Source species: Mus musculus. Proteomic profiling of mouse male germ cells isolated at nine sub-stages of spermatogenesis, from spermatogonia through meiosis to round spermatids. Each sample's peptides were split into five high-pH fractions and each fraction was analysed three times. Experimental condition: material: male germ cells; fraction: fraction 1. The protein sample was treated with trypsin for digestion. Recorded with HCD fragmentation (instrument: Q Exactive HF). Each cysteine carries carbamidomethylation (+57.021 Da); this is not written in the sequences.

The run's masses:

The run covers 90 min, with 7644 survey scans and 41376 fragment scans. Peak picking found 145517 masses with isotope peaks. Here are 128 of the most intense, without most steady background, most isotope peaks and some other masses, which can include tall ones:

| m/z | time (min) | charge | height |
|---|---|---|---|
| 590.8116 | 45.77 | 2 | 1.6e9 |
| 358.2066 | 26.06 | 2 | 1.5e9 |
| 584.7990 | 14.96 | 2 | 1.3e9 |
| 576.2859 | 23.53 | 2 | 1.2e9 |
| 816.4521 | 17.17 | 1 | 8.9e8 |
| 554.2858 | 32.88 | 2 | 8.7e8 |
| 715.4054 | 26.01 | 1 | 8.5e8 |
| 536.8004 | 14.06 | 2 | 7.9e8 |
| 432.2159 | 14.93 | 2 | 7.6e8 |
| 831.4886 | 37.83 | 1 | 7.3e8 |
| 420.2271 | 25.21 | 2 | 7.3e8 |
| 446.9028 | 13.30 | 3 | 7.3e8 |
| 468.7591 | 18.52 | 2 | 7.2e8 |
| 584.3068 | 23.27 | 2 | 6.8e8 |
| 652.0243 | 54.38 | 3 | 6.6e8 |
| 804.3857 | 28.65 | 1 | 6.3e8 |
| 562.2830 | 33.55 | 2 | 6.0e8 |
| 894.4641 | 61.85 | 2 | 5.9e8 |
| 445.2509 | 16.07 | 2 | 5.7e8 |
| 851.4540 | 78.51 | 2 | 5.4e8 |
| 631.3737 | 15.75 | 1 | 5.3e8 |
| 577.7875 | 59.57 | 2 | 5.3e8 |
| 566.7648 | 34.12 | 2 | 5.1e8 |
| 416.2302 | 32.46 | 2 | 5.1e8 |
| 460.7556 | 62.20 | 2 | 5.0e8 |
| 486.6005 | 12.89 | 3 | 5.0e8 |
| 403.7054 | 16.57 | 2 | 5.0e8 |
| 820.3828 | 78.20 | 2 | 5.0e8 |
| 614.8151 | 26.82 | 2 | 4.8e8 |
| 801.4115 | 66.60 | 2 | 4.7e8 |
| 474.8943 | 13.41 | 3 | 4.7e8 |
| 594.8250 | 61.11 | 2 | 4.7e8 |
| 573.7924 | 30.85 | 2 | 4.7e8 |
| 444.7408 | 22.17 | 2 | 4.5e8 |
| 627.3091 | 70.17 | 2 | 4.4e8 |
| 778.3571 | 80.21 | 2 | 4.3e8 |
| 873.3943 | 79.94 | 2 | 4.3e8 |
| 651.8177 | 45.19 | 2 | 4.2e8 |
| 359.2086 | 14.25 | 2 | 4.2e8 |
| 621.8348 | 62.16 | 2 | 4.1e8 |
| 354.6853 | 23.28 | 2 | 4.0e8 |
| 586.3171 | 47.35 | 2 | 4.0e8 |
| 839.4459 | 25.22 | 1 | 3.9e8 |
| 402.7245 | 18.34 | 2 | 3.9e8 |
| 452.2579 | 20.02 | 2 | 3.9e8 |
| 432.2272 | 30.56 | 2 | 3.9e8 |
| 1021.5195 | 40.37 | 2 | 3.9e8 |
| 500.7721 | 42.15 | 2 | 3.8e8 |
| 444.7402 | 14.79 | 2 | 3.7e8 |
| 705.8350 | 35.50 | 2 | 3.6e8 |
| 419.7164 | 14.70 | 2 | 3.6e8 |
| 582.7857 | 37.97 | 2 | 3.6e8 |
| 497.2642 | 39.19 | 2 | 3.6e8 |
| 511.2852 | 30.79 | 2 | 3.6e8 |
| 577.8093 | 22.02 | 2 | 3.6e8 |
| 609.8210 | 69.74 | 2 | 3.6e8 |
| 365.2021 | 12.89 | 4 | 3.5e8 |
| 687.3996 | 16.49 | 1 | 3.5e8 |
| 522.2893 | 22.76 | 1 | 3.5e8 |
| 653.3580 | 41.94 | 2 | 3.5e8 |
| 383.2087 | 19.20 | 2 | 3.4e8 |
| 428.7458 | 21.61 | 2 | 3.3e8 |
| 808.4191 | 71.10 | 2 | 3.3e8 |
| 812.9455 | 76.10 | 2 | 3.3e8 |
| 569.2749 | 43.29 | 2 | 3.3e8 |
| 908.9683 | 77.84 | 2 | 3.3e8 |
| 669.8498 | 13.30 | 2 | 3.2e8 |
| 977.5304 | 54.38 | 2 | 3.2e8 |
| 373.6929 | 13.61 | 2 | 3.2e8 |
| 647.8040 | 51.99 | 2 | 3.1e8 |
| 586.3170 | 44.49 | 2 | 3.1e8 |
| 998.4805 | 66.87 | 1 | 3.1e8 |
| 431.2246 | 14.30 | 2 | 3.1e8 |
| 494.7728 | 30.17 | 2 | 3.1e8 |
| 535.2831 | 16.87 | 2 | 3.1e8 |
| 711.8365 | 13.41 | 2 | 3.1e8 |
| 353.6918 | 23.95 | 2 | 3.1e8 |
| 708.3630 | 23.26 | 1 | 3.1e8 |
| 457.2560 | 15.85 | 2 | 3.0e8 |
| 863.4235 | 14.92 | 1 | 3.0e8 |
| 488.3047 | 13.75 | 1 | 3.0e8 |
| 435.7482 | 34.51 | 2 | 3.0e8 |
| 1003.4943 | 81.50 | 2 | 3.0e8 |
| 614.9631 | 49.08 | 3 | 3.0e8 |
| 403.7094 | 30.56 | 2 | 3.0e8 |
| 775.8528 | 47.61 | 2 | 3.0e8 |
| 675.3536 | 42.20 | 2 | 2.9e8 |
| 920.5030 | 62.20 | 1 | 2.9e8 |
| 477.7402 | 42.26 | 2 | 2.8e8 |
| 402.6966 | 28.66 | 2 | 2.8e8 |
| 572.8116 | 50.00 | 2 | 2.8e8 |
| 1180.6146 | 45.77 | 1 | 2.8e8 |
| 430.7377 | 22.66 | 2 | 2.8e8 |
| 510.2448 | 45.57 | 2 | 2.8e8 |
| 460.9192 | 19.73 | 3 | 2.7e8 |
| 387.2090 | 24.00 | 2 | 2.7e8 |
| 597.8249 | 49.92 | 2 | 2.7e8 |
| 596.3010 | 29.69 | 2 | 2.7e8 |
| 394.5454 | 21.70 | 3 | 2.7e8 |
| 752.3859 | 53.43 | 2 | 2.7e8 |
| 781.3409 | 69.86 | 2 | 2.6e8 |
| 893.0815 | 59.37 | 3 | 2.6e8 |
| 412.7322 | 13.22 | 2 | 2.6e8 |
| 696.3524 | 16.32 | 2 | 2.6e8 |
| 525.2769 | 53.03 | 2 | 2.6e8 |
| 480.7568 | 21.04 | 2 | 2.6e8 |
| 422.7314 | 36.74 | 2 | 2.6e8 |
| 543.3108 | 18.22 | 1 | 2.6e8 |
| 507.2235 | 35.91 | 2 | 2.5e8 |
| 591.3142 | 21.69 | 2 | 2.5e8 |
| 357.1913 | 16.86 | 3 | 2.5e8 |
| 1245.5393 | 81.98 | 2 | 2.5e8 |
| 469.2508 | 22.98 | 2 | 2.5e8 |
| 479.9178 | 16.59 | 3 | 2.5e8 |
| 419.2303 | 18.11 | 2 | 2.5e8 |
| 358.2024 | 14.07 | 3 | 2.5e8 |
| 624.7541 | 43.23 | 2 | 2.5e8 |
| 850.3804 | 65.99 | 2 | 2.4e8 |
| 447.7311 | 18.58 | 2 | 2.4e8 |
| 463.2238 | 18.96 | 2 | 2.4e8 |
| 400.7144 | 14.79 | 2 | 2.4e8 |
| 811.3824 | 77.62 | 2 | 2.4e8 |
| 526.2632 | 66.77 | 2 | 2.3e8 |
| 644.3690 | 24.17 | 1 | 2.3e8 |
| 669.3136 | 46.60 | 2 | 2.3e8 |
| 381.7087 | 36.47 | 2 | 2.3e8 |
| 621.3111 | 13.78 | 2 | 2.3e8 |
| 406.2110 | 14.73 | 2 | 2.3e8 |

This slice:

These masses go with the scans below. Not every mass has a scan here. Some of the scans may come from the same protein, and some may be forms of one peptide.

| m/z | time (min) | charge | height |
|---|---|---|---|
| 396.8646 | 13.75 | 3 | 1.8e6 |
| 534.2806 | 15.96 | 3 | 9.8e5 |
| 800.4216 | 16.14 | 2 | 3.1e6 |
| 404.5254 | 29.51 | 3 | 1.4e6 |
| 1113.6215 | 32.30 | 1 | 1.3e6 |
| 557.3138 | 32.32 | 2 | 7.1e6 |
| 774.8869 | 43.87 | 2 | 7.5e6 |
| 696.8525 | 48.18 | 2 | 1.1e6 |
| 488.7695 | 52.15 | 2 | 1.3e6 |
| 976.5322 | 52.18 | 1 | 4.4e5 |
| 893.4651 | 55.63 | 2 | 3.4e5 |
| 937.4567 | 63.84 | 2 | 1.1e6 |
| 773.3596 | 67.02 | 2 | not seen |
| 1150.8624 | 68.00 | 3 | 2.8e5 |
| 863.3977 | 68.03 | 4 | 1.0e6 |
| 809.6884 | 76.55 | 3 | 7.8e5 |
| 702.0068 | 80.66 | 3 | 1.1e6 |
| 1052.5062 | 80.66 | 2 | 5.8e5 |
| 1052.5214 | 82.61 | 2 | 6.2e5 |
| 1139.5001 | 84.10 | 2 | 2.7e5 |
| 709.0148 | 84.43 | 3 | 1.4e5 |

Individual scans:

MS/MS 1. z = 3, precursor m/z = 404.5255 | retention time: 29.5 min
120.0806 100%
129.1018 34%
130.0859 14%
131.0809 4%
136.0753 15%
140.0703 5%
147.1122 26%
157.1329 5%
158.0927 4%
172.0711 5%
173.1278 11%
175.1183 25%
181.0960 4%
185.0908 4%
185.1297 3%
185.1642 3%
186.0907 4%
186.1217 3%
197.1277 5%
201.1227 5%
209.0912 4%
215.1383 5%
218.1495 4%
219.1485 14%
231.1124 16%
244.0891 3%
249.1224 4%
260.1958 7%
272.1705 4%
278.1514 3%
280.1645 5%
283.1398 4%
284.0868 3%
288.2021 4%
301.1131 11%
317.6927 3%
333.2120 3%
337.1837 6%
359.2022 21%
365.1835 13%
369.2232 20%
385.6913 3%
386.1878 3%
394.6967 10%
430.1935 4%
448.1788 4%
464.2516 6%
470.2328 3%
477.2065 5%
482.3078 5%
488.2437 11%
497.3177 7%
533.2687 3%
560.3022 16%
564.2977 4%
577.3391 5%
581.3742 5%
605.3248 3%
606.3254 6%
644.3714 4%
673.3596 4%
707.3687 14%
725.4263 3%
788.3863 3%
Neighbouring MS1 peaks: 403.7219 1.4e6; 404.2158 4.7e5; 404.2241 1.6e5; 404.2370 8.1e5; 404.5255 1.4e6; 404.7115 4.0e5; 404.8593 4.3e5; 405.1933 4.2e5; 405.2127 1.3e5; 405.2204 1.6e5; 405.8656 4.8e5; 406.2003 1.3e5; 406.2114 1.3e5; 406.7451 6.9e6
Putative peptide: unknown

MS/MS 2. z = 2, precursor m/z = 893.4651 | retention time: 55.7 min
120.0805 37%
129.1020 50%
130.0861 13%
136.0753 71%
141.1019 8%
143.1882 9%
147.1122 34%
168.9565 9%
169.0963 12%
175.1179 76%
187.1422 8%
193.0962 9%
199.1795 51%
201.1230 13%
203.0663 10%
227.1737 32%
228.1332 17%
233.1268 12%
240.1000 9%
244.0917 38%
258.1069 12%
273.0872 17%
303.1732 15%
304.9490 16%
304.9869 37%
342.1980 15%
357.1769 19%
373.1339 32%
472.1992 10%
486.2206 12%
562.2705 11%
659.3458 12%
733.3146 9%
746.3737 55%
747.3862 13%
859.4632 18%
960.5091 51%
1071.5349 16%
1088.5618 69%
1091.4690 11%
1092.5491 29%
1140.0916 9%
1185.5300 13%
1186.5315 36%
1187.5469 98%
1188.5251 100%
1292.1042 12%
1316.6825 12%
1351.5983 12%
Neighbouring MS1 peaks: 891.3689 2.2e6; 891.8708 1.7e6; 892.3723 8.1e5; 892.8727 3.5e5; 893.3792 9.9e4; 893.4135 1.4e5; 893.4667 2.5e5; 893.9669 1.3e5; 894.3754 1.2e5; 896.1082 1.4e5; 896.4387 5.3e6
Putative peptide: IIDQEVQTLSGGELQR
Estimated confidence: 99%
Marked peaks:
120.0805 37% (n/a)
129.1020 50% (n/a)
130.0861 13% (n/a)
136.0753 71% (n/a)
141.1019 8% (n/a)
143.1882 9% (n/a)
147.1122 34% (n/a)
168.9565 9% (n/a)
169.0963 12% (n/a)
175.1179 76% (y1)
187.1422 8% (n/a)
193.0962 9% (n/a)
199.1795 51% (a2)
201.1230 13% (n/a)
203.0663 10% (n/a)
227.1737 32% (b2)
228.1332 17% (n/a)
233.1268 12% (n/a)
240.1000 9% (n/a)
244.0917 38% (int. GGE)
258.1069 12% (n/a)
273.0872 17% (n/a)
303.1732 15% (y2)
304.9490 16% (n/a)
304.9869 37% (n/a)
342.1980 15% (b3)
357.1769 19% (int. IDQ)
373.1339 32% (int. DQE)
472.1992 10% (int. DQEV)
486.2206 12% (n/a)
562.2705 11% (n/a)
659.3458 12% (y6)
733.3146 9% (n/a)
746.3737 55% (y7)
747.3862 13% (n/a)
859.4632 18% (y8)
960.5091 51% (y9)
1071.5349 16% (y10-NH3)
1088.5618 69% (y10)
1091.4690 11% (n/a)
1092.5491 29% (n/a)
1140.0916 9% (n/a)
1185.5300 13% (n/a)
1186.5315 36% (n/a)
1187.5469 98% (n/a)
1188.5251 100% (n/a)
1292.1042 12% (n/a)
1316.6825 12% (y12)
1351.5983 12% (n/a)

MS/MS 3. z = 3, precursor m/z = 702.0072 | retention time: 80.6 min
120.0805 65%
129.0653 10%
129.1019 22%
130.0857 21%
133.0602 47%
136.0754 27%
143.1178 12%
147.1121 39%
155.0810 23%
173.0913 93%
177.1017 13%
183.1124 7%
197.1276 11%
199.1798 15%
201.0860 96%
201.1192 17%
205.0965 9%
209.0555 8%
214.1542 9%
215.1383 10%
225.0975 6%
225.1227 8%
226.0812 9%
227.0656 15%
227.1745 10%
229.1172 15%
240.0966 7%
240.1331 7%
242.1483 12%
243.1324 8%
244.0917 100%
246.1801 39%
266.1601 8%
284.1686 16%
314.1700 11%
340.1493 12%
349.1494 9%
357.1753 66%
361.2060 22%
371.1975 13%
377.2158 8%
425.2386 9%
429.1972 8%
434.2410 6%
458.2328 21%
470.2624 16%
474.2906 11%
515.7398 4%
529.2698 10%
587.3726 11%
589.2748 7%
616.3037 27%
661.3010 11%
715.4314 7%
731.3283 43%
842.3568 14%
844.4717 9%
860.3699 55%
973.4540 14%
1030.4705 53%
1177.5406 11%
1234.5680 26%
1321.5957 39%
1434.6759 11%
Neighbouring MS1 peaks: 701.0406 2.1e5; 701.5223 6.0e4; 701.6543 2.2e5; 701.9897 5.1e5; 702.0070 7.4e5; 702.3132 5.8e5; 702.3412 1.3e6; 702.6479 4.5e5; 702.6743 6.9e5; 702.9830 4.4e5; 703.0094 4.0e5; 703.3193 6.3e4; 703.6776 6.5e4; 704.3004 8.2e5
Putative peptide: AELDQLLSGFGLEDSASSHK
Estimated confidence: 99%
Marked peaks:
120.0805 65% (immonium F)
129.0653 10% (n/a)
129.1019 22% (y1-H2O)
130.0857 21% (y1-NH3)
133.0602 47% (n/a)
136.0754 27% (n/a)
143.1178 12% (n/a)
147.1121 39% (y1)
155.0810 23% (n/a)
173.0913 93% (a2)
177.1017 13% (y3-H2O 2+)
183.1124 7% (n/a)
197.1276 11% (n/a)
199.1798 15% (int. LL-CO)
201.0860 96% (b2)
201.1192 17% (n/a)
205.0965 9% (int. GF)
209.0555 8% (n/a)
214.1542 9% (int. QL-CO)
215.1383 10% (int. EL-CO)
225.0975 6% (int. SH)
225.1227 8% (int. EL-H2O)
226.0812 9% (n/a)
227.0656 15% (n/a)
227.1745 10% (int. LL)
229.1172 15% (int. LD)
240.0966 7% (n/a)
240.1331 7% (n/a)
242.1483 12% (int. QL)
243.1324 8% (int. EL)
244.0917 100% (int. DQ)
246.1801 39% (n/a)
266.1601 8% (y2-H2O)
284.1686 16% (y2)
314.1700 11% (b3)
340.1493 12% (n/a)
349.1494 9% (int. SGFG)
357.1753 66% (int. LDQ)
361.2060 22% (n/a)
371.1975 13% (y3)
377.2158 8% (n/a)
425.2386 9% (n/a)
429.1972 8% (b4)
434.2410 6% (n/a)
458.2328 21% (y4)
470.2624 16% (n/a)
474.2906 11% (n/a)
515.7398 4% (y10 2+)
529.2698 10% (y5)
587.3726 11% (n/a)
589.2748 7% (y11 2+)
616.3037 27% (y6)
661.3010 11% (y13 2+)
715.4314 7% (n/a)
731.3283 43% (y7)
842.3568 14% (y8-H2O)
844.4717 9% (n/a)
860.3699 55% (y8)
973.4540 14% (y9)
1030.4705 53% (y10)
1177.5406 11% (y11)
1234.5680 26% (y12)
1321.5957 39% (y13)
1434.6759 11% (y14)

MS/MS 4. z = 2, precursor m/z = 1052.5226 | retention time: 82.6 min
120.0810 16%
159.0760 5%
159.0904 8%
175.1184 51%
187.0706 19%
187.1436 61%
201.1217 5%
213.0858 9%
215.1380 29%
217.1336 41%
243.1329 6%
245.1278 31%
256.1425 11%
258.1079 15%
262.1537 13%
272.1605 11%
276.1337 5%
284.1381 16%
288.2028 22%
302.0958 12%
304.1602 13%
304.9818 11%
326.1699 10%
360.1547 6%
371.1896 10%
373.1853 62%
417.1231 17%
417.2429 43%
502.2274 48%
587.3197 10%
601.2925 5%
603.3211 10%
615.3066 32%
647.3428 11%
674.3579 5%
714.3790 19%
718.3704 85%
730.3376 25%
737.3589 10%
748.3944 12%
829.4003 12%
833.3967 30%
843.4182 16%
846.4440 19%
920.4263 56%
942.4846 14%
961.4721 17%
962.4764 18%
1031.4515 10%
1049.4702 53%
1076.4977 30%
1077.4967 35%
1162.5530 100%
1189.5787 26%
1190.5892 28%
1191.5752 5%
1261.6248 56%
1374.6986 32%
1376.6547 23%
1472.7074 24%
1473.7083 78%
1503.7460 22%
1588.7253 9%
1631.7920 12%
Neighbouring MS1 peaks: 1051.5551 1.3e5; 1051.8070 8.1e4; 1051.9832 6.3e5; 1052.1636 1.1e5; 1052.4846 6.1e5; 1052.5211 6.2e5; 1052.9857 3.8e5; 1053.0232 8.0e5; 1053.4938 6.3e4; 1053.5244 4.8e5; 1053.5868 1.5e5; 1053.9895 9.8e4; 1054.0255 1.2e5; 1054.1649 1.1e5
Putative peptide: LDPFQELVLESN(+0.98)SVDELR
Estimated confidence: 99%
Marked peaks:
120.0810 16% (immonium F)
159.0760 5% (n/a)
159.0904 8% (n/a)
175.1184 51% (y1)
187.0706 19% (n/a)
187.1436 61% (n/a)
201.1217 5% (a2)
213.0858 9% (int. DP)
215.1380 29% (int. EL-CO)
217.1336 41% (int. PF-CO)
243.1329 6% (int. EL)
245.1278 31% (int. PF)
256.1425 11% (n/a)
258.1079 15% (int. QE)
262.1537 13% (n/a)
272.1605 11% (n/a)
276.1337 5% (int. FQ)
284.1381 16% (n/a)
288.2028 22% (y2)
302.0958 12% (n/a)
304.1602 13% (n/a)
304.9818 11% (n/a)
326.1699 10% (b3)
360.1547 6% (int. DPF)
371.1896 10% (int. QEL)
373.1853 62% (int. PFQ)
417.1231 17% (n/a)
417.2429 43% (y3)
502.2274 48% (int. PFQE)
587.3197 10% (n/a)
601.2925 5% (b5)
603.3211 10% (n/a)
615.3066 32% (int. PFQEL)
647.3428 11% (n/a)
674.3579 5% (n/a)
714.3790 19% (int. PFQELV)
718.3704 85% (y6)
730.3376 25% (b6)
737.3589 10% (n/a)
748.3944 12% (n/a)
829.4003 12% (n/a)
833.3967 30% (y7)
843.4182 16% (b7)
846.4440 19% (n/a)
920.4263 56% (y8)
942.4846 14% (b8)
961.4721 17% (n/a)
962.4764 18% (n/a)
1031.4515 10% (y9-H2O)
1049.4702 53% (y9)
1076.4977 30% (n/a)
1077.4967 35% (n/a)
1162.5530 100% (y10)
1189.5787 26% (n/a)
1190.5892 28% (n/a)
1191.5752 5% (n/a)
1261.6248 56% (y11)
1374.6986 32% (y12)
1376.6547 23% (n/a)
1472.7074 24% (n/a)
1473.7083 78% (b13)
1503.7460 22% (y13)
1588.7253 9% (n/a)
1631.7920 12% (y14)

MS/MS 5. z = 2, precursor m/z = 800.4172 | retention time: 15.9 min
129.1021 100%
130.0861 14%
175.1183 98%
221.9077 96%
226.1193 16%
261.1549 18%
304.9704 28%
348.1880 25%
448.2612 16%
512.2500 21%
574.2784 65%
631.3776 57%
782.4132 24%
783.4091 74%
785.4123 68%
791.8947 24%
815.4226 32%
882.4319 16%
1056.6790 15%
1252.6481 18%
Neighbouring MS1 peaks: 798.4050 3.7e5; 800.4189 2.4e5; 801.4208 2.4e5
Putative peptide: KEREELPPSSVSNK
Estimated confidence: 60%
Other candidates: other (confidence 40%)
Marked peaks:
129.1021 100% (y1-H2O)
130.0861 14% (y1-NH3)
175.1183 98% (n/a)
221.9077 96% (n/a)
226.1193 16% (n/a)
261.1549 18% (y2)
304.9704 28% (n/a)
348.1880 25% (y3)
448.2612 16% (n/a)
512.2500 21% (n/a)
574.2784 65% (n/a)
631.3776 57% (n/a)
782.4132 24% (n/a)
783.4091 74% (n/a)
785.4123 68% (b6)
791.8947 24% (n/a)
815.4226 32% (y8)
882.4319 16% (n/a)
1056.6790 15% (n/a)
1252.6481 18% (b11)

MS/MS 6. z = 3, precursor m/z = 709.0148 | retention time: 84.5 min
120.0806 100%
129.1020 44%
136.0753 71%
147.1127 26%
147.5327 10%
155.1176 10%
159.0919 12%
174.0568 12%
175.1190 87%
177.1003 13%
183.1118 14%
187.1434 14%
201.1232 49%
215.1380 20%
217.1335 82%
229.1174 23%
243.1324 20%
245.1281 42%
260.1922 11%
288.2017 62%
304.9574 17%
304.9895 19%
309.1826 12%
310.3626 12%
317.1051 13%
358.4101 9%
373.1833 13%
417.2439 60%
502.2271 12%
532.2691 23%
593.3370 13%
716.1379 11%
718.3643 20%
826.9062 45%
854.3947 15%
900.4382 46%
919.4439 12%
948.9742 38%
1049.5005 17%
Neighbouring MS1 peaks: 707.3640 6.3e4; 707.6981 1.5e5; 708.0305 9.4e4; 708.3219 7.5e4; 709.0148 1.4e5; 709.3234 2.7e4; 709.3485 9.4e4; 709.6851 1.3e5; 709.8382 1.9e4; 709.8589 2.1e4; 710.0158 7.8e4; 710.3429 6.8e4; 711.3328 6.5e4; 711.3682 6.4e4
Compared with scan 4, the neutral mass is about 20.99 Da heavier. Shared peaks include that scan's y1, y2, y3 and y6.
Putative peptide: LDPFQELVLESNSVDELR and a sodium ion in place of a proton (+21.982 Da), position not fixed by the fragments
Estimated confidence: 90%
Marked peaks:
120.0806 100% (immonium F)
129.1020 44% (n/a)
136.0753 71% (n/a)
147.1127 26% (n/a)
147.5327 10% (n/a)
155.1176 10% (n/a)
159.0919 12% (n/a)
174.0568 12% (n/a)
175.1190 87% (y1)
177.1003 13% (n/a)
183.1118 14% (n/a)
187.1434 14% (n/a)
201.1232 49% (a2)
215.1380 20% (int. LE-CO)
217.1335 82% (int. PF-CO)
229.1174 23% (b2)
243.1324 20% (int. LE)
245.1281 42% (int. PF)
260.1922 11% (n/a)
288.2017 62% (y2)
304.9574 17% (n/a)
304.9895 19% (n/a)
309.1826 12% (n/a)
310.3626 12% (n/a)
317.1051 13% (n/a)
358.4101 9% (n/a)
373.1833 13% (int. PFQ)
417.2439 60% (y3)
502.2271 12% (n/a)
532.2691 23% (y4)
593.3370 13% (n/a)
716.1379 11% (n/a)
718.3643 20% (y6)
826.9062 45% (y14 2+)
854.3947 15% (n/a)
900.4382 46% (y15 2+)
919.4439 12% (y8)
948.9742 38% (y16 2+)
1049.5005 17% (n/a)

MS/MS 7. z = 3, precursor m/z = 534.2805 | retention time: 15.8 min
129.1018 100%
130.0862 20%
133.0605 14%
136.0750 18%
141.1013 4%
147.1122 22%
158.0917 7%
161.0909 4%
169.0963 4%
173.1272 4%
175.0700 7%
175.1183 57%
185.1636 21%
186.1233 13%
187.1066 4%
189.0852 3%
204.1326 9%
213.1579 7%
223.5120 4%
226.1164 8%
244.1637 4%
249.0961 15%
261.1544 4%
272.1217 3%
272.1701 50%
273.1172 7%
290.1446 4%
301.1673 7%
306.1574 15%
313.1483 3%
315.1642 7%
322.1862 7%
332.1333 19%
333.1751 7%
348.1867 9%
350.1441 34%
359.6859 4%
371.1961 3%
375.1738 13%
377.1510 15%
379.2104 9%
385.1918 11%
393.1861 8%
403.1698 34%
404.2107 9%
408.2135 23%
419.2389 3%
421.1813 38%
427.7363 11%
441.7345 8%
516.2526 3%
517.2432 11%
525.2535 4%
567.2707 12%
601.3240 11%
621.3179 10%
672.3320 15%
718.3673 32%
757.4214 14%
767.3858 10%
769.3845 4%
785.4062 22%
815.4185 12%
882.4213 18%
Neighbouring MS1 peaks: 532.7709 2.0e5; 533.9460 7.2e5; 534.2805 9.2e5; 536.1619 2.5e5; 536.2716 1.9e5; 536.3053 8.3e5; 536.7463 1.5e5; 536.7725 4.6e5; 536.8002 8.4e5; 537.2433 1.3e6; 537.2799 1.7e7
Putative peptide: KEREELPPSSVSNK as its M+1 isotope
Estimated confidence: 99%
Marked peaks:
129.1018 100% (y1-H2O)
130.0862 20% (y1-NH3)
133.0605 14% (n/a)
136.0750 18% (n/a)
141.1013 4% (n/a)
147.1122 22% (y1)
158.0917 7% (n/a)
161.0909 4% (n/a)
169.0963 4% (n/a)
173.1272 4% (n/a)
175.0700 7% (n/a)
175.1183 57% (n/a)
185.1636 21% (n/a)
186.1233 13% (n/a)
187.1066 4% (n/a)
189.0852 3% (n/a)
204.1326 9% (n/a)
213.1579 7% (n/a)
223.5120 4% (n/a)
226.1164 8% (n/a)
244.1637 4% (n/a)
249.0961 15% (n/a)
261.1544 4% (y2)
272.1217 3% (int. PSS)
272.1701 50% (n/a)
273.1172 7% (n/a)
290.1446 4% (n/a)
301.1673 7% (n/a)
306.1574 15% (n/a)
313.1483 3% (n/a)
315.1642 7% (n/a)
322.1862 7% (n/a)
332.1333 19% (n/a)
333.1751 7% (n/a)
348.1867 9% (y3)
350.1441 34% (n/a)
359.6859 4% (y7 2+)
371.1961 3% (n/a)
375.1738 13% (n/a)
377.1510 15% (n/a)
379.2104 9% (n/a)
385.1918 11% (n/a)
393.1861 8% (n/a)
403.1698 34% (n/a)
404.2107 9% (n/a)
408.2135 23% (y8 2+)
419.2389 3% (n/a)
421.1813 38% (n/a)
427.7363 11% (n/a)
441.7345 8% (b7 2+)
516.2526 3% (n/a)
517.2432 11% (n/a)
525.2535 4% (b9-NH3 2+)
567.2707 12% (n/a)
601.3240 11% (n/a)
621.3179 10% (y6)
672.3320 15% (b5)
718.3673 32% (y7)
757.4214 14% (n/a)
767.3858 10% (b6-H2O)
769.3845 4% (n/a)
785.4062 22% (b6)
815.4185 12% (y8)
882.4213 18% (n/a)

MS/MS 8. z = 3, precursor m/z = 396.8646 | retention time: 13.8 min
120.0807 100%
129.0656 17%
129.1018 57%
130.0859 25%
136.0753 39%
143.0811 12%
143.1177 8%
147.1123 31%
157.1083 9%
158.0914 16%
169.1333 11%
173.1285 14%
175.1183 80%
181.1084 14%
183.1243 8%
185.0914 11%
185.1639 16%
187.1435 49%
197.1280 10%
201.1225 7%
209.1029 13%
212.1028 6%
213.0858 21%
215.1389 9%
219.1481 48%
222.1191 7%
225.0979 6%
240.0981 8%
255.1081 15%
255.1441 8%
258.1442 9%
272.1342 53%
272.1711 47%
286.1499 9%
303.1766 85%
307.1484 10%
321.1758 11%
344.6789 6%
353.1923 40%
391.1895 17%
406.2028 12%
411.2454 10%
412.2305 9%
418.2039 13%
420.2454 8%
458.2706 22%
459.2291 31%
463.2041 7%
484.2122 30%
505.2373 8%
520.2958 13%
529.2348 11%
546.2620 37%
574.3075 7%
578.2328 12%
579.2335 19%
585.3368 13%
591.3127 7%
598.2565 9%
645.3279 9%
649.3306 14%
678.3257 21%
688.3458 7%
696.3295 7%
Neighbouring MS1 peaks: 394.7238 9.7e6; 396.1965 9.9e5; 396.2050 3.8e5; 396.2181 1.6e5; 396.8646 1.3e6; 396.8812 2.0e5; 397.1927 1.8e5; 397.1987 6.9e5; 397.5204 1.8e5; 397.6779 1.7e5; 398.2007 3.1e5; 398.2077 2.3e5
Putative peptide: RDPN(+0.98)NYRPR
Estimated confidence: 99%
Marked peaks:
120.0807 100% (n/a)
129.0656 17% (n/a)
129.1018 57% (n/a)
130.0859 25% (n/a)
136.0753 39% (immonium Y)
143.0811 12% (n/a)
143.1177 8% (n/a)
147.1123 31% (n/a)
157.1083 9% (y1-H2O)
158.0914 16% (y1-NH3)
169.1333 11% (n/a)
173.1285 14% (n/a)
175.1183 80% (y1)
181.1084 14% (n/a)
183.1243 8% (n/a)
185.0914 11% (n/a)
185.1639 16% (n/a)
187.1435 49% (n/a)
197.1280 10% (n/a)
201.1225 7% (n/a)
209.1029 13% (n/a)
212.1028 6% (n/a)
213.0858 21% (n/a)
215.1389 9% (n/a)
219.1481 48% (n/a)
222.1191 7% (n/a)
225.0979 6% (n/a)
240.0981 8% (n/a)
255.1081 15% (b2-NH3)
255.1441 8% (y2-NH3)
258.1442 9% (n/a)
272.1342 53% (b2)
272.1711 47% (y2)
286.1499 9% (n/a)
303.1766 85% (n/a)
307.1484 10% (n/a)
321.1758 11% (n/a)
344.6789 6% (y5-NH3 2+)
353.1923 40% (y5 2+)
391.1895 17% (p-NH3 3+)
406.2028 12% (n/a)
411.2454 10% (y3-NH3)
412.2305 9% (n/a)
418.2039 13% (n/a)
420.2454 8% (n/a)
458.2706 22% (n/a)
459.2291 31% (y7 2+)
463.2041 7% (n/a)
484.2122 30% (b4)
505.2373 8% (n/a)
520.2958 13% (n/a)
529.2348 11% (n/a)
546.2620 37% (n/a)
574.3075 7% (y4-NH3)
578.2328 12% (n/a)
579.2335 19% (n/a)
585.3368 13% (n/a)
591.3127 7% (n/a)
598.2565 9% (b5)
645.3279 9% (n/a)
649.3306 14% (n/a)
678.3257 21% (n/a)
688.3458 7% (y5-NH3)
696.3295 7% (n/a)

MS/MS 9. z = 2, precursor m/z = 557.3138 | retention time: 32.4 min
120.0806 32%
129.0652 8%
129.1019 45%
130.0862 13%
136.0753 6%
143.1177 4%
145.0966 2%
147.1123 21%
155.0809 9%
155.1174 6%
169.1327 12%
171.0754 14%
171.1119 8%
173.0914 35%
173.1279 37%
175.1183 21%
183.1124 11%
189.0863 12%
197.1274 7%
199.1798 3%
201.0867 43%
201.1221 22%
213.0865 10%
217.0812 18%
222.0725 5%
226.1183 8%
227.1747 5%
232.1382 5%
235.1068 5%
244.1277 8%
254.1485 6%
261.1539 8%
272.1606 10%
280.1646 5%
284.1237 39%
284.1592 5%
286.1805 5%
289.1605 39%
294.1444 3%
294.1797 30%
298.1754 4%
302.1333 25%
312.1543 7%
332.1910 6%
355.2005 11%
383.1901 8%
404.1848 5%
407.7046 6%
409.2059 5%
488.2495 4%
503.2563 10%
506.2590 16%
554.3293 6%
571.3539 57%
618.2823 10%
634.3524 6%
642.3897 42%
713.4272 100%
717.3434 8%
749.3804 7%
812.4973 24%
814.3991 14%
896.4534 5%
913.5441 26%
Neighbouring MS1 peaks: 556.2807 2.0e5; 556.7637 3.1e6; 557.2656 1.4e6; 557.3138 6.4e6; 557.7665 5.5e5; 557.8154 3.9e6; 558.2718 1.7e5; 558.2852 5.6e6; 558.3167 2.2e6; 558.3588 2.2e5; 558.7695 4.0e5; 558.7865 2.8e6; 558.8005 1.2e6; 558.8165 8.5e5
Putative peptide: AETVAAPVTVR
Estimated confidence: 99%
Marked peaks:
120.0806 32% (n/a)
129.0652 8% (n/a)
129.1019 45% (n/a)
130.0862 13% (n/a)
136.0753 6% (n/a)
143.1177 4% (int. VA-CO)
145.0966 2% (n/a)
147.1123 21% (n/a)
155.0809 9% (n/a)
155.1174 6% (n/a)
169.1327 12% (int. PV-CO)
171.0754 14% (n/a)
171.1119 8% (int. VA)
173.0914 35% (a2)
173.1279 37% (int. TV-CO)
175.1183 21% (y1)
183.1124 11% (int. TV-H2O)
189.0863 12% (n/a)
197.1274 7% (int. PV)
199.1798 3% (n/a)
201.0867 43% (b2)
201.1221 22% (int. TV)
213.0865 10% (n/a)
217.0812 18% (n/a)
222.0725 5% (n/a)
226.1183 8% (n/a)
227.1747 5% (n/a)
232.1382 5% (n/a)
235.1068 5% (n/a)
244.1277 8% (n/a)
254.1485 6% (int. TVA-H2O)
261.1539 8% (n/a)
272.1606 10% (int. TVA)
280.1646 5% (int. PVT-H2O)
284.1237 39% (b3-H2O)
284.1592 5% (n/a)
286.1805 5% (y5 2+)
289.1605 39% (n/a)
294.1444 3% (n/a)
294.1797 30% (n/a)
298.1754 4% (int. PVT)
302.1333 25% (b3)
312.1543 7% (n/a)
332.1910 6% (n/a)
355.2005 11% (n/a)
383.1901 8% (b4-H2O)
404.1848 5% (n/a)
407.7046 6% (n/a)
409.2059 5% (n/a)
488.2495 4% (n/a)
503.2563 10% (n/a)
506.2590 16% (n/a)
554.3293 6% (y5-NH3)
571.3539 57% (y5)
618.2823 10% (n/a)
634.3524 6% (n/a)
642.3897 42% (y6)
713.4272 100% (y7)
717.3434 8% (n/a)
749.3804 7% (n/a)
812.4973 24% (y8)
814.3991 14% (n/a)
896.4534 5% (n/a)
913.5441 26% (y9)
Apparently also in the isolation window: TDFDKPDFK (2+, m/z 556.76): 147.1123 = y1; 217.0812 = b2; 294.1797 = y2; 409.2059 = y3; 506.2590 = y4; 634.3524 = y5; 749.3804 = y6; 896.4534 = y7

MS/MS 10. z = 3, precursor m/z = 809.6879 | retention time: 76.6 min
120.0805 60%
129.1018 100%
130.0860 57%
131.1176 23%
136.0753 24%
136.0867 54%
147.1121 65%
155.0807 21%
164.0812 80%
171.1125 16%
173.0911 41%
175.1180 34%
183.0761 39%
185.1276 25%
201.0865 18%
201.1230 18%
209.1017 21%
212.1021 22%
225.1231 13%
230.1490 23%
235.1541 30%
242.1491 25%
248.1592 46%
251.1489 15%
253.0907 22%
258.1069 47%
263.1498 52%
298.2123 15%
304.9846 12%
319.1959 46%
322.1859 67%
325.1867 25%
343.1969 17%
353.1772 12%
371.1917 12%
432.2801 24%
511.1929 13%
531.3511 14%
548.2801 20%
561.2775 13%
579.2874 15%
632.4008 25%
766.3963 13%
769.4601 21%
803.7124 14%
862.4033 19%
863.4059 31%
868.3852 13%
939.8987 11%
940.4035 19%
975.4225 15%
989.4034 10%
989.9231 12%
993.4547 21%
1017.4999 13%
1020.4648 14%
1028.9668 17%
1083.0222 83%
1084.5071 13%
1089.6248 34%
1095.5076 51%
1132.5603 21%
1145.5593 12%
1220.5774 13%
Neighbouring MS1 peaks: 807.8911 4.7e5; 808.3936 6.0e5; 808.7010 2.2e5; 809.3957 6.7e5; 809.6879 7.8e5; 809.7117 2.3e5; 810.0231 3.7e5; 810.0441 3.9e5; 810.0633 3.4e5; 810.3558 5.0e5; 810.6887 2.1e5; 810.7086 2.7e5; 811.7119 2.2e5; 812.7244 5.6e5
Putative peptide: LQEDYCMYTKPEDFVADFR
Estimated confidence: 90%
Marked peaks:
120.0805 60% (immonium F)
129.1018 100% (n/a)
130.0860 57% (n/a)
131.1176 23% (n/a)
136.0753 24% (immonium Y)
136.0867 54% (n/a)
147.1121 65% (n/a)
155.0807 21% (n/a)
164.0812 80% (n/a)
171.1125 16% (n/a)
173.0911 41% (n/a)
175.1180 34% (y1)
183.0761 39% (n/a)
185.1276 25% (n/a)
201.0865 18% (n/a)
201.1230 18% (n/a)
209.1017 21% (n/a)
212.1021 22% (n/a)
225.1231 13% (b2-NH3)
230.1490 23% (n/a)
235.1541 30% (n/a)
242.1491 25% (b2)
248.1592 46% (n/a)
251.1489 15% (n/a)
253.0907 22% (n/a)
258.1069 47% (n/a)
263.1498 52% (n/a)
298.2123 15% (n/a)
304.9846 12% (n/a)
319.1959 46% (n/a)
322.1859 67% (y2)
325.1867 25% (n/a)
343.1969 17% (a3)
353.1772 12% (b3-H2O)
371.1917 12% (b3)
432.2801 24% (n/a)
511.1929 13% (n/a)
531.3511 14% (n/a)
548.2801 20% (n/a)
561.2775 13% (n/a)
579.2874 15% (n/a)
632.4008 25% (n/a)
766.3963 13% (n/a)
769.4601 21% (n/a)
803.7124 14% (n/a)
862.4033 19% (n/a)
863.4059 31% (n/a)
868.3852 13% (n/a)
939.8987 11% (n/a)
940.4035 19% (n/a)
975.4225 15% (n/a)
989.4034 10% (n/a)
989.9231 12% (n/a)
993.4547 21% (n/a)
1017.4999 13% (n/a)
1020.4648 14% (n/a)
1028.9668 17% (n/a)
1083.0222 83% (n/a)
1084.5071 13% (n/a)
1089.6248 34% (n/a)
1095.5076 51% (y9)
1132.5603 21% (n/a)
1145.5593 12% (n/a)
1220.5774 13% (n/a)

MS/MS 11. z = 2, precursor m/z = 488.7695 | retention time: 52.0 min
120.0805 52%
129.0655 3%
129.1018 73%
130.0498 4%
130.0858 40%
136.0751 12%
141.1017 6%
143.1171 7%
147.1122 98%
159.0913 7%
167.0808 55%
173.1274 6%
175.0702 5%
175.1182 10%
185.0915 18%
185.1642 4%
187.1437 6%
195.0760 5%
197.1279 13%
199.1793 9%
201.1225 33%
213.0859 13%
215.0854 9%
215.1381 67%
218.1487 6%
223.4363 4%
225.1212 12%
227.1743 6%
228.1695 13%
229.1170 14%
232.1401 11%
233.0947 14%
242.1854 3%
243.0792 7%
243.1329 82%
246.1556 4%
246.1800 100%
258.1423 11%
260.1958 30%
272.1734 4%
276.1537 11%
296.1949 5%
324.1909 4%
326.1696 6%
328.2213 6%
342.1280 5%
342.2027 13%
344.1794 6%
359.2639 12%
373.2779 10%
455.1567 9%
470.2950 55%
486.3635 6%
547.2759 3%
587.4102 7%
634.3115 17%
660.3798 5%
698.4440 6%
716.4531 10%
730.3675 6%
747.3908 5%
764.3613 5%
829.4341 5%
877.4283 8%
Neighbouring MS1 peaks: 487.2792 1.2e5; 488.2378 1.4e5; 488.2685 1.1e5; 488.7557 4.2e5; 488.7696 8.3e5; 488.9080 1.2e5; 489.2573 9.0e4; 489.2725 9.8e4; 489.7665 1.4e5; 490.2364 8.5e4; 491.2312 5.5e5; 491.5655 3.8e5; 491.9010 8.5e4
Putative peptide: EMETLILK
Estimated confidence: 99%
Marked peaks:
120.0805 52% (n/a)
129.0655 3% (n/a)
129.1018 73% (y1-H2O)
130.0498 4% (n/a)
130.0858 40% (y1-NH3)
136.0751 12% (n/a)
141.1017 6% (n/a)
143.1171 7% (n/a)
147.1122 98% (y1)
159.0913 7% (n/a)
167.0808 55% (n/a)
173.1274 6% (n/a)
175.0702 5% (n/a)
175.1182 10% (n/a)
185.0915 18% (n/a)
185.1642 4% (n/a)
187.1437 6% (n/a)
195.0760 5% (n/a)
197.1279 13% (n/a)
199.1793 9% (n/a)
201.1225 33% (n/a)
213.0859 13% (n/a)
215.0854 9% (n/a)
215.1381 67% (n/a)
218.1487 6% (n/a)
223.4363 4% (n/a)
225.1212 12% (n/a)
227.1743 6% (n/a)
228.1695 13% (n/a)
229.1170 14% (n/a)
232.1401 11% (n/a)
233.0947 14% (a2)
242.1854 3% (y2-H2O)
243.0792 7% (b2-H2O)
243.1329 82% (n/a)
246.1556 4% (n/a)
246.1800 100% (n/a)
258.1423 11% (n/a)
260.1958 30% (y2)
272.1734 4% (n/a)
276.1537 11% (n/a)
296.1949 5% (n/a)
324.1909 4% (n/a)
326.1696 6% (int. ETL-H2O)
328.2213 6% (int. TLI)
342.1280 5% (n/a)
342.2027 13% (n/a)
344.1794 6% (int. ETL)
359.2639 12% (n/a)
373.2779 10% (y3)
455.1567 9% (n/a)
470.2950 55% (n/a)
486.3635 6% (y4)
547.2759 3% (n/a)
587.4102 7% (y5)
634.3115 17% (n/a)
660.3798 5% (n/a)
698.4440 6% (y6-H2O)
716.4531 10% (y6)
730.3675 6% (n/a)
747.3908 5% (n/a)
764.3613 5% (n/a)
829.4341 5% (n/a)
877.4283 8% (n/a)

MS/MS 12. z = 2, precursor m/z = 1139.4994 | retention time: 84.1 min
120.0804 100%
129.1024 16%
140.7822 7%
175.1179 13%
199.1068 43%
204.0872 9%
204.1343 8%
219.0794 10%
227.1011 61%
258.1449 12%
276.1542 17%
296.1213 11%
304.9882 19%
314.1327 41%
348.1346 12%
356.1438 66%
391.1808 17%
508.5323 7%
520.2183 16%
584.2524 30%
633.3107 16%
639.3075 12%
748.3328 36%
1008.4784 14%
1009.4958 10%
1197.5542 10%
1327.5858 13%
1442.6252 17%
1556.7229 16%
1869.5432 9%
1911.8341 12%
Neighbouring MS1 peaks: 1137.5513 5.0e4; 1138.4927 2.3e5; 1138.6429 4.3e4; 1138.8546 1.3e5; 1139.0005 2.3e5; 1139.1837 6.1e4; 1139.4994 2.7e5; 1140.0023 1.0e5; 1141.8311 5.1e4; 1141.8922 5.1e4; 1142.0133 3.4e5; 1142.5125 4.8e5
Putative peptide: MSFPEELDMSTFIDIEDEK as its M+2 isotope
Estimated confidence: 99%
Marked peaks:
120.0804 100% (immonium F)
129.1024 16% (y1-H2O)
140.7822 7% (n/a)
175.1179 13% (n/a)
199.1068 43% (int. PE-CO)
204.0872 9% (n/a)
204.1343 8% (n/a)
219.0794 10% (b2)
227.1011 61% (int. PE)
258.1449 12% (y2-H2O)
276.1542 17% (y2)
296.1213 11% (n/a)
304.9882 19% (n/a)
314.1327 41% (n/a)
348.1346 12% (b3-H2O)
356.1438 66% (int. PEE)
391.1808 17% (y3)
508.5323 7% (n/a)
520.2183 16% (y4)
584.2524 30% (int. PEELD)
633.3107 16% (y5)
639.3075 12% (n/a)
748.3328 36% (y6)
1008.4784 14% (y8)
1009.4958 10% (n/a)
1197.5542 10% (n/a)
1327.5858 13% (y11)
1442.6252 17% (y12)
1556.7229 16% (n/a)
1869.5432 9% (n/a)
1911.8341 12% (n/a)

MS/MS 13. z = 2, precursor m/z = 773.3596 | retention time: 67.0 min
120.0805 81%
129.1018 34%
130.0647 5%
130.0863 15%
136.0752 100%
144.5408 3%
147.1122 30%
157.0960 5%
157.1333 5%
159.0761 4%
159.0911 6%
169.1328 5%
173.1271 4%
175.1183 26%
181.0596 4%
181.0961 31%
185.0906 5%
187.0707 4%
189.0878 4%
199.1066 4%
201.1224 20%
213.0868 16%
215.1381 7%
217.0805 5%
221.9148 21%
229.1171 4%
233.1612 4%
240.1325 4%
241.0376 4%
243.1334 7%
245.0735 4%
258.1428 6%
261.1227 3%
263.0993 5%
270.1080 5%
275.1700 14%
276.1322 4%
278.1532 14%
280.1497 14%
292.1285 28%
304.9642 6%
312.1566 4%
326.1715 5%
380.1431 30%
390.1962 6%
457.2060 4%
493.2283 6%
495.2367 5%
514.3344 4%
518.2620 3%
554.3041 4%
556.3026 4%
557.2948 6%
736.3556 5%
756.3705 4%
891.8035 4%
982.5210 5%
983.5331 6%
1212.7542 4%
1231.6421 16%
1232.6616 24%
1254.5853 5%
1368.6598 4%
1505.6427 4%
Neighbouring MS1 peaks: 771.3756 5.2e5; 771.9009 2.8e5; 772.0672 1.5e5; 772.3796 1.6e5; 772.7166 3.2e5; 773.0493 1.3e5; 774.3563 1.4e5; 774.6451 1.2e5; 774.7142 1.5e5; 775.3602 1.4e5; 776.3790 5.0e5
Putative peptide: YQFIEEAFQN(+0.98)QK
Estimated confidence: 50%
Other candidates: YQFLEEAFQN(+0.98)QK (confidence 50%)
Mass alone cannot separate the I and L versions.
Marked peaks for the first candidate:
120.0805 81% (immonium F)
129.1018 34% (y1-H2O)
130.0647 5% (n/a)
130.0863 15% (y1-NH3)
136.0752 100% (immonium Y)
144.5408 3% (n/a)
147.1122 30% (y1)
157.0960 5% (n/a)
157.1333 5% (n/a)
159.0761 4% (n/a)
159.0911 6% (n/a)
169.1328 5% (n/a)
173.1271 4% (n/a)
175.1183 26% (n/a)
181.0596 4% (n/a)
181.0961 31% (n/a)
185.0906 5% (n/a)
187.0707 4% (n/a)
189.0878 4% (n/a)
199.1066 4% (n/a)
201.1224 20% (n/a)
213.0868 16% (n/a)
215.1381 7% (int. IE-CO)
217.0805 5% (n/a)
221.9148 21% (n/a)
229.1171 4% (n/a)
233.1612 4% (n/a)
240.1325 4% (n/a)
241.0376 4% (n/a)
243.1334 7% (int. IE)
245.0735 4% (n/a)
258.1428 6% (y2-NH3)
261.1227 3% (n/a)
263.0993 5% (n/a)
270.1080 5% (n/a)
275.1700 14% (y2)
276.1322 4% (int. QF)
278.1532 14% (n/a)
280.1497 14% (n/a)
292.1285 28% (b2)
304.9642 6% (n/a)
312.1566 4% (n/a)
326.1715 5% (n/a)
380.1431 30% (n/a)
390.1962 6% (y3)
457.2060 4% (n/a)
493.2283 6% (n/a)
495.2367 5% (n/a)
514.3344 4% (n/a)
518.2620 3% (y4)
554.3041 4% (n/a)
556.3026 4% (n/a)
557.2948 6% (n/a)
736.3556 5% (y6)
756.3705 4% (n/a)
891.8035 4% (n/a)
982.5210 5% (n/a)
983.5331 6% (n/a)
1212.7542 4% (n/a)
1231.6421 16% (n/a)
1232.6616 24% (n/a)
1254.5853 5% (y10)
1368.6598 4% (n/a)
1505.6427 4% (n/a)

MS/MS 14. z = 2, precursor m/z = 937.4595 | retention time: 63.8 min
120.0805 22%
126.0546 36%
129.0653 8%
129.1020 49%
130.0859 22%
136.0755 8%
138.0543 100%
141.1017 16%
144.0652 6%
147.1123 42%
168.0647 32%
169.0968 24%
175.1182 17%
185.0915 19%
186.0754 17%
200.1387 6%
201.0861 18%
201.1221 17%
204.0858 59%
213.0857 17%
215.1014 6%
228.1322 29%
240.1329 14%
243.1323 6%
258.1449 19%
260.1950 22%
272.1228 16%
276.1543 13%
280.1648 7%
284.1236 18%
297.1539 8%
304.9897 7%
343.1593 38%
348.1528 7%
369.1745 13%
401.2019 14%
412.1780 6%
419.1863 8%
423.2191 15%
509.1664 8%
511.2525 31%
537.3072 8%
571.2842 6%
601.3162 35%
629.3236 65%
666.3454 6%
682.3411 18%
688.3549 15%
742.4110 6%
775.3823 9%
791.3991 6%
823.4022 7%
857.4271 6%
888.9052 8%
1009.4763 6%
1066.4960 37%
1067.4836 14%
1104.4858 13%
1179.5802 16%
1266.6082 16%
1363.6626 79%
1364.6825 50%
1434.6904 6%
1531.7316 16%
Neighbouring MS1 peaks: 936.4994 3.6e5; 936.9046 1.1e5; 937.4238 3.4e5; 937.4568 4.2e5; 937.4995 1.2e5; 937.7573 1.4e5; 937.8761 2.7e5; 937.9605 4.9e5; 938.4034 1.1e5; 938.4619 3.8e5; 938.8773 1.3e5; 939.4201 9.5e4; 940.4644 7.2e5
Putative peptide: AGVDPAPSLGSFSSPEDIK
Estimated confidence: 99%
Marked peaks:
120.0805 22% (immonium F)
126.0546 36% (n/a)
129.0653 8% (b2)
129.1020 49% (y1-H2O)
130.0859 22% (y1-NH3)
136.0755 8% (n/a)
138.0543 100% (n/a)
141.1017 16% (n/a)
144.0652 6% (n/a)
147.1123 42% (y1)
168.0647 32% (n/a)
169.0968 24% (n/a)
175.1182 17% (n/a)
185.0915 19% (n/a)
186.0754 17% (n/a)
200.1387 6% (a3)
201.0861 18% (n/a)
201.1221 17% (n/a)
204.0858 59% (n/a)
213.0857 17% (n/a)
215.1014 6% (n/a)
228.1322 29% (b3)
240.1329 14% (int. SLG-H2O)
243.1323 6% (n/a)
258.1449 19% (int. SLG)
260.1950 22% (y2)
272.1228 16% (int. GVD)
276.1543 13% (n/a)
280.1648 7% (n/a)
284.1236 18% (int. DPA)
297.1539 8% (n/a)
304.9897 7% (n/a)
343.1593 38% (b4)
348.1528 7% (n/a)
369.1745 13% (int. GVDP)
401.2019 14% (n/a)
412.1780 6% (n/a)
419.1863 8% (n/a)
423.2191 15% (n/a)
509.1664 8% (n/a)
511.2525 31% (b6)
537.3072 8% (n/a)
571.2842 6% (n/a)
601.3162 35% (y5)
629.3236 65% (n/a)
666.3454 6% (n/a)
682.3411 18% (y13 2+)
688.3549 15% (y6)
742.4110 6% (n/a)
775.3823 9% (y7)
791.3991 6% (n/a)
823.4022 7% (n/a)
857.4271 6% (n/a)
888.9052 8% (n/a)
1009.4763 6% (y9)
1066.4960 37% (y10)
1067.4836 14% (n/a)
1104.4858 13% (n/a)
1179.5802 16% (y11)
1266.6082 16% (y12)
1363.6626 79% (y13)
1364.6825 50% (n/a)
1434.6904 6% (y14)
1531.7316 16% (y15)

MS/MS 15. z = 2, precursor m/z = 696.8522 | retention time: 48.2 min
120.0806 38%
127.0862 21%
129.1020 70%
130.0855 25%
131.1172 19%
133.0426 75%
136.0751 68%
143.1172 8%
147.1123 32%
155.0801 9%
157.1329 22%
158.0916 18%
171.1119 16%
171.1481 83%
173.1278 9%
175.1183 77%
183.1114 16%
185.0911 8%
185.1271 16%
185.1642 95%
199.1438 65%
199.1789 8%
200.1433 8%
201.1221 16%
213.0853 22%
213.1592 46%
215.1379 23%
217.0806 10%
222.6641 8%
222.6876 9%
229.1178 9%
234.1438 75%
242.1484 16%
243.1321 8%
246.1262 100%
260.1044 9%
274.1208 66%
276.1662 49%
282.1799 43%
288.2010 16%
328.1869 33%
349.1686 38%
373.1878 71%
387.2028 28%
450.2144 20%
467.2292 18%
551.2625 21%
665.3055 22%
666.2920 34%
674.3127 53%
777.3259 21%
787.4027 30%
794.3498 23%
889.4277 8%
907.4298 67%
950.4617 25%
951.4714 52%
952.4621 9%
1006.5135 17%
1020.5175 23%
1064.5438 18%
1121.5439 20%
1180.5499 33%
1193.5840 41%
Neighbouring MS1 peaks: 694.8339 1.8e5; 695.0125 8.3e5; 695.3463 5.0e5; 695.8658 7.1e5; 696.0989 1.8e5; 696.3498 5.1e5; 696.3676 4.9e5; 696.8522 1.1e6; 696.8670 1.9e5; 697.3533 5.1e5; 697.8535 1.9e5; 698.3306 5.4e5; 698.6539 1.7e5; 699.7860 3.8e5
Putative peptide: VLCIIQDTTN(+0.98)SK
Estimated confidence: 99%
Marked peaks:
120.0806 38% (n/a)
127.0862 21% (n/a)
129.1020 70% (y1-H2O)
130.0855 25% (y1-NH3)
131.1172 19% (n/a)
133.0426 75% (immonium C(cam))
136.0751 68% (n/a)
143.1172 8% (n/a)
147.1123 32% (y1)
155.0801 9% (n/a)
157.1329 22% (n/a)
158.0916 18% (n/a)
171.1119 16% (n/a)
171.1481 83% (n/a)
173.1278 9% (n/a)
175.1183 77% (n/a)
183.1114 16% (n/a)
185.0911 8% (n/a)
185.1271 16% (n/a)
185.1642 95% (a2)
199.1438 65% (n/a)
199.1789 8% (n/a)
200.1433 8% (n/a)
201.1221 16% (n/a)
213.0853 22% (n/a)
213.1592 46% (b2)
215.1379 23% (n/a)
217.0806 10% (n/a)
222.6641 8% (n/a)
222.6876 9% (n/a)
229.1178 9% (n/a)
234.1438 75% (y2)
242.1484 16% (n/a)
243.1321 8% (n/a)
246.1262 100% (n/a)
260.1044 9% (n/a)
274.1208 66% (n/a)
276.1662 49% (n/a)
282.1799 43% (n/a)
288.2010 16% (n/a)
328.1869 33% (n/a)
349.1686 38% (y3)
373.1878 71% (b3)
387.2028 28% (int. LCI)
450.2144 20% (y4)
467.2292 18% (n/a)
551.2625 21% (y5)
665.3055 22% (n/a)
666.2920 34% (y6)
674.3127 53% (n/a)
777.3259 21% (y7-NH3)
787.4027 30% (n/a)
794.3498 23% (y7)
889.4277 8% (y8-H2O)
907.4298 67% (y8)
950.4617 25% (n/a)
951.4714 52% (n/a)
952.4621 9% (n/a)
1006.5135 17% (n/a)
1020.5175 23% (y9)
1064.5438 18% (n/a)
1121.5439 20% (n/a)
1180.5499 33% (y10)
1193.5840 41% (n/a)

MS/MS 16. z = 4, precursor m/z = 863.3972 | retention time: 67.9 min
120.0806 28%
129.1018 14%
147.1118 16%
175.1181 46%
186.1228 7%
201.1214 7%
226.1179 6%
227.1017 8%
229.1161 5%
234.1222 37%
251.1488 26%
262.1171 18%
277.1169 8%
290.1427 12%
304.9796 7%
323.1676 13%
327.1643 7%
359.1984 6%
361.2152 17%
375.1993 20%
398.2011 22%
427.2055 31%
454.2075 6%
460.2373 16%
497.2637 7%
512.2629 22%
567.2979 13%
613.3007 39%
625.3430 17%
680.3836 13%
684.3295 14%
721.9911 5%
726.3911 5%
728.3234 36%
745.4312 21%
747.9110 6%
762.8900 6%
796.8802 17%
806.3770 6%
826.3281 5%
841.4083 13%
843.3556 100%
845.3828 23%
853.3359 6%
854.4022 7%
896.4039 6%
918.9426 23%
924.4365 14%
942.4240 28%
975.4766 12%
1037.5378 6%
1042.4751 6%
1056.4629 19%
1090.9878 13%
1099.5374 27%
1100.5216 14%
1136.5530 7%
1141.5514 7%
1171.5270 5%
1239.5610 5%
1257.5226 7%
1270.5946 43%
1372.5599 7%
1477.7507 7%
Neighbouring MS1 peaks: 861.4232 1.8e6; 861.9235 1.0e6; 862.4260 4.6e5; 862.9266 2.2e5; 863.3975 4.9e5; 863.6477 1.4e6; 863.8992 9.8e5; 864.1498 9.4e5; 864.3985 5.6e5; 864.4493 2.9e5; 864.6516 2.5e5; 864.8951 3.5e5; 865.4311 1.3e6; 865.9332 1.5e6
Putative peptide: NFLHLTDKDGEPPQMLLEDSNNVDDSVHDR
Estimated confidence: 99%
Marked peaks:
120.0806 28% (immonium F)
129.1018 14% (n/a)
147.1118 16% (n/a)
175.1181 46% (y1)
186.1228 7% (n/a)
201.1214 7% (n/a)
226.1179 6% (int. PQ)
227.1017 8% (int. EP)
229.1161 5% (n/a)
234.1222 37% (a2)
251.1488 26% (int. LH)
262.1171 18% (b2)
277.1169 8% (n/a)
290.1427 12% (y2)
304.9796 7% (n/a)
323.1676 13% (int. PPQ)
327.1643 7% (n/a)
359.1984 6% (n/a)
361.2152 17% (n/a)
375.1993 20% (b3)
398.2011 22% (n/a)
427.2055 31% (y3)
454.2075 6% (int. PPQM)
460.2373 16% (n/a)
497.2637 7% (n/a)
512.2629 22% (b4)
567.2979 13% (n/a)
613.3007 39% (y5)
625.3430 17% (b5)
680.3836 13% (n/a)
684.3295 14% (b12 2+)
721.9911 5% (n/a)
726.3911 5% (b6)
728.3234 36% (y6)
745.4312 21% (n/a)
747.9110 6% (n/a)
762.8900 6% (n/a)
796.8802 17% (b14 2+)
806.3770 6% (n/a)
826.3281 5% (y7-NH3)
841.4083 13% (b7)
843.3556 100% (y7)
845.3828 23% (n/a)
853.3359 6% (n/a)
854.4022 7% (n/a)
896.4039 6% (n/a)
918.9426 23% (b16 2+)
924.4365 14% (n/a)
942.4240 28% (y8)
975.4766 12% (b17 2+)
1037.5378 6% (n/a)
1042.4751 6% (y18 2+)
1056.4629 19% (y9)
1090.9878 13% (y19 2+)
1099.5374 27% (n/a)
1100.5216 14% (n/a)
1136.5530 7% (n/a)
1141.5514 7% (b10)
1171.5270 5% (n/a)
1239.5610 5% (n/a)
1257.5226 7% (y11)
1270.5946 43% (b11)
1372.5599 7% (y12)
1477.7507 7% (n/a)

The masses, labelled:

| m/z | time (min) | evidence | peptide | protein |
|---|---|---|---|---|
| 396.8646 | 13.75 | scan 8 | RDPN(+0.98)NYRPR | Abce1 |
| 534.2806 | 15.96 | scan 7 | KEREELPPSSVSNK as its M+1 isotope | Relch |
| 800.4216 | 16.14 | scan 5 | KEREELPPSSVSNK (uncertain) | Relch, if the peptide is right |
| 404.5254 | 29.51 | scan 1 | no label | - |
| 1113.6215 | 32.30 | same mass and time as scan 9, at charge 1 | AETVAAPVTVR | Usp47 |
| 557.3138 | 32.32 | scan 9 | AETVAAPVTVR | Usp47 |
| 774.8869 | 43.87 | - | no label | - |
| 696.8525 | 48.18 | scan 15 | VLCIIQDTTN(+0.98)SK | Usp47 |
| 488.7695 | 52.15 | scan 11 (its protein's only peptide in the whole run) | EMETLILK | Ccnb2 (rests on one peptide) |
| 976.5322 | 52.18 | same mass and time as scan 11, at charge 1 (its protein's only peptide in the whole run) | EMETLILK | Ccnb2 (rests on one peptide) |
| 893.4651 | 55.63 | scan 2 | IIDQEVQTLSGGELQR | Abce1 |
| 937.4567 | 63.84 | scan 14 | AGVDPAPSLGSFSSPEDIK | Tns3 |
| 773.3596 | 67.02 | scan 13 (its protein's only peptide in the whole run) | YQFIEEAFQN(+0.98)QK (I or L uncertain) | Trim24 (or a close relative) (rests on one peptide) |
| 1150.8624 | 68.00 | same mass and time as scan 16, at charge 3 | NFLHLTDKDGEPPQMLLEDSNNVDDSVHDR | Usp47 |
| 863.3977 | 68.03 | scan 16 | NFLHLTDKDGEPPQMLLEDSNNVDDSVHDR | Usp47 |
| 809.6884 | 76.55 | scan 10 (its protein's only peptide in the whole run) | LQEDYCMYTKPEDFVADFR | Trim24 (rests on one peptide) |
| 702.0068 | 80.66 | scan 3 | AELDQLLSGFGLEDSASSHK | Tns3 |
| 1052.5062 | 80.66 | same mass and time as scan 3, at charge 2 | AELDQLLSGFGLEDSASSHK | Tns3 |
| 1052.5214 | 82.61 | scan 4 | LDPFQELVLESN(+0.98)SVDELR | Usp47 |
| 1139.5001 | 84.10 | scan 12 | MSFPEELDMSTFIDIEDEK as its M+2 isotope | Usp47 |
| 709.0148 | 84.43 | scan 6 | LDPFQELVLESNSVDELR with a sodium ion in place of a proton (+21.982 Da); the site is not settled | Usp47 |

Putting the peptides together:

- Scans 2 and 8: 2 peptides of ATP-binding cassette sub-family E member 1 (Abce1, P61222). These scans cover residues 454-469 and 568-576 of its 599 residues.
- Scans 3 and 14: 2 peptides of Tensin-3 (Tns3, Q5SSZ5). These scans cover residues 423-442 and 791-809 of its 1440 residues.
- Scans 4, 6, 9, 12, 15 and 16: 5 peptides of Ubiquitin carboxyl-terminal hydrolase 47 (Usp47, Q8BY87). These scans cover residues 43-54, 123-152, 409-427, 725-735 and 1240-1257 of its 1376 residues.
- Scans 10 and 13: 2 peptides of Transcription intermediary factor 1-alpha (Trim24, Q64127). These scans cover residues 256-267 and 953-971 of its 1051 residues. 1 of the peptides could also come from a close relative.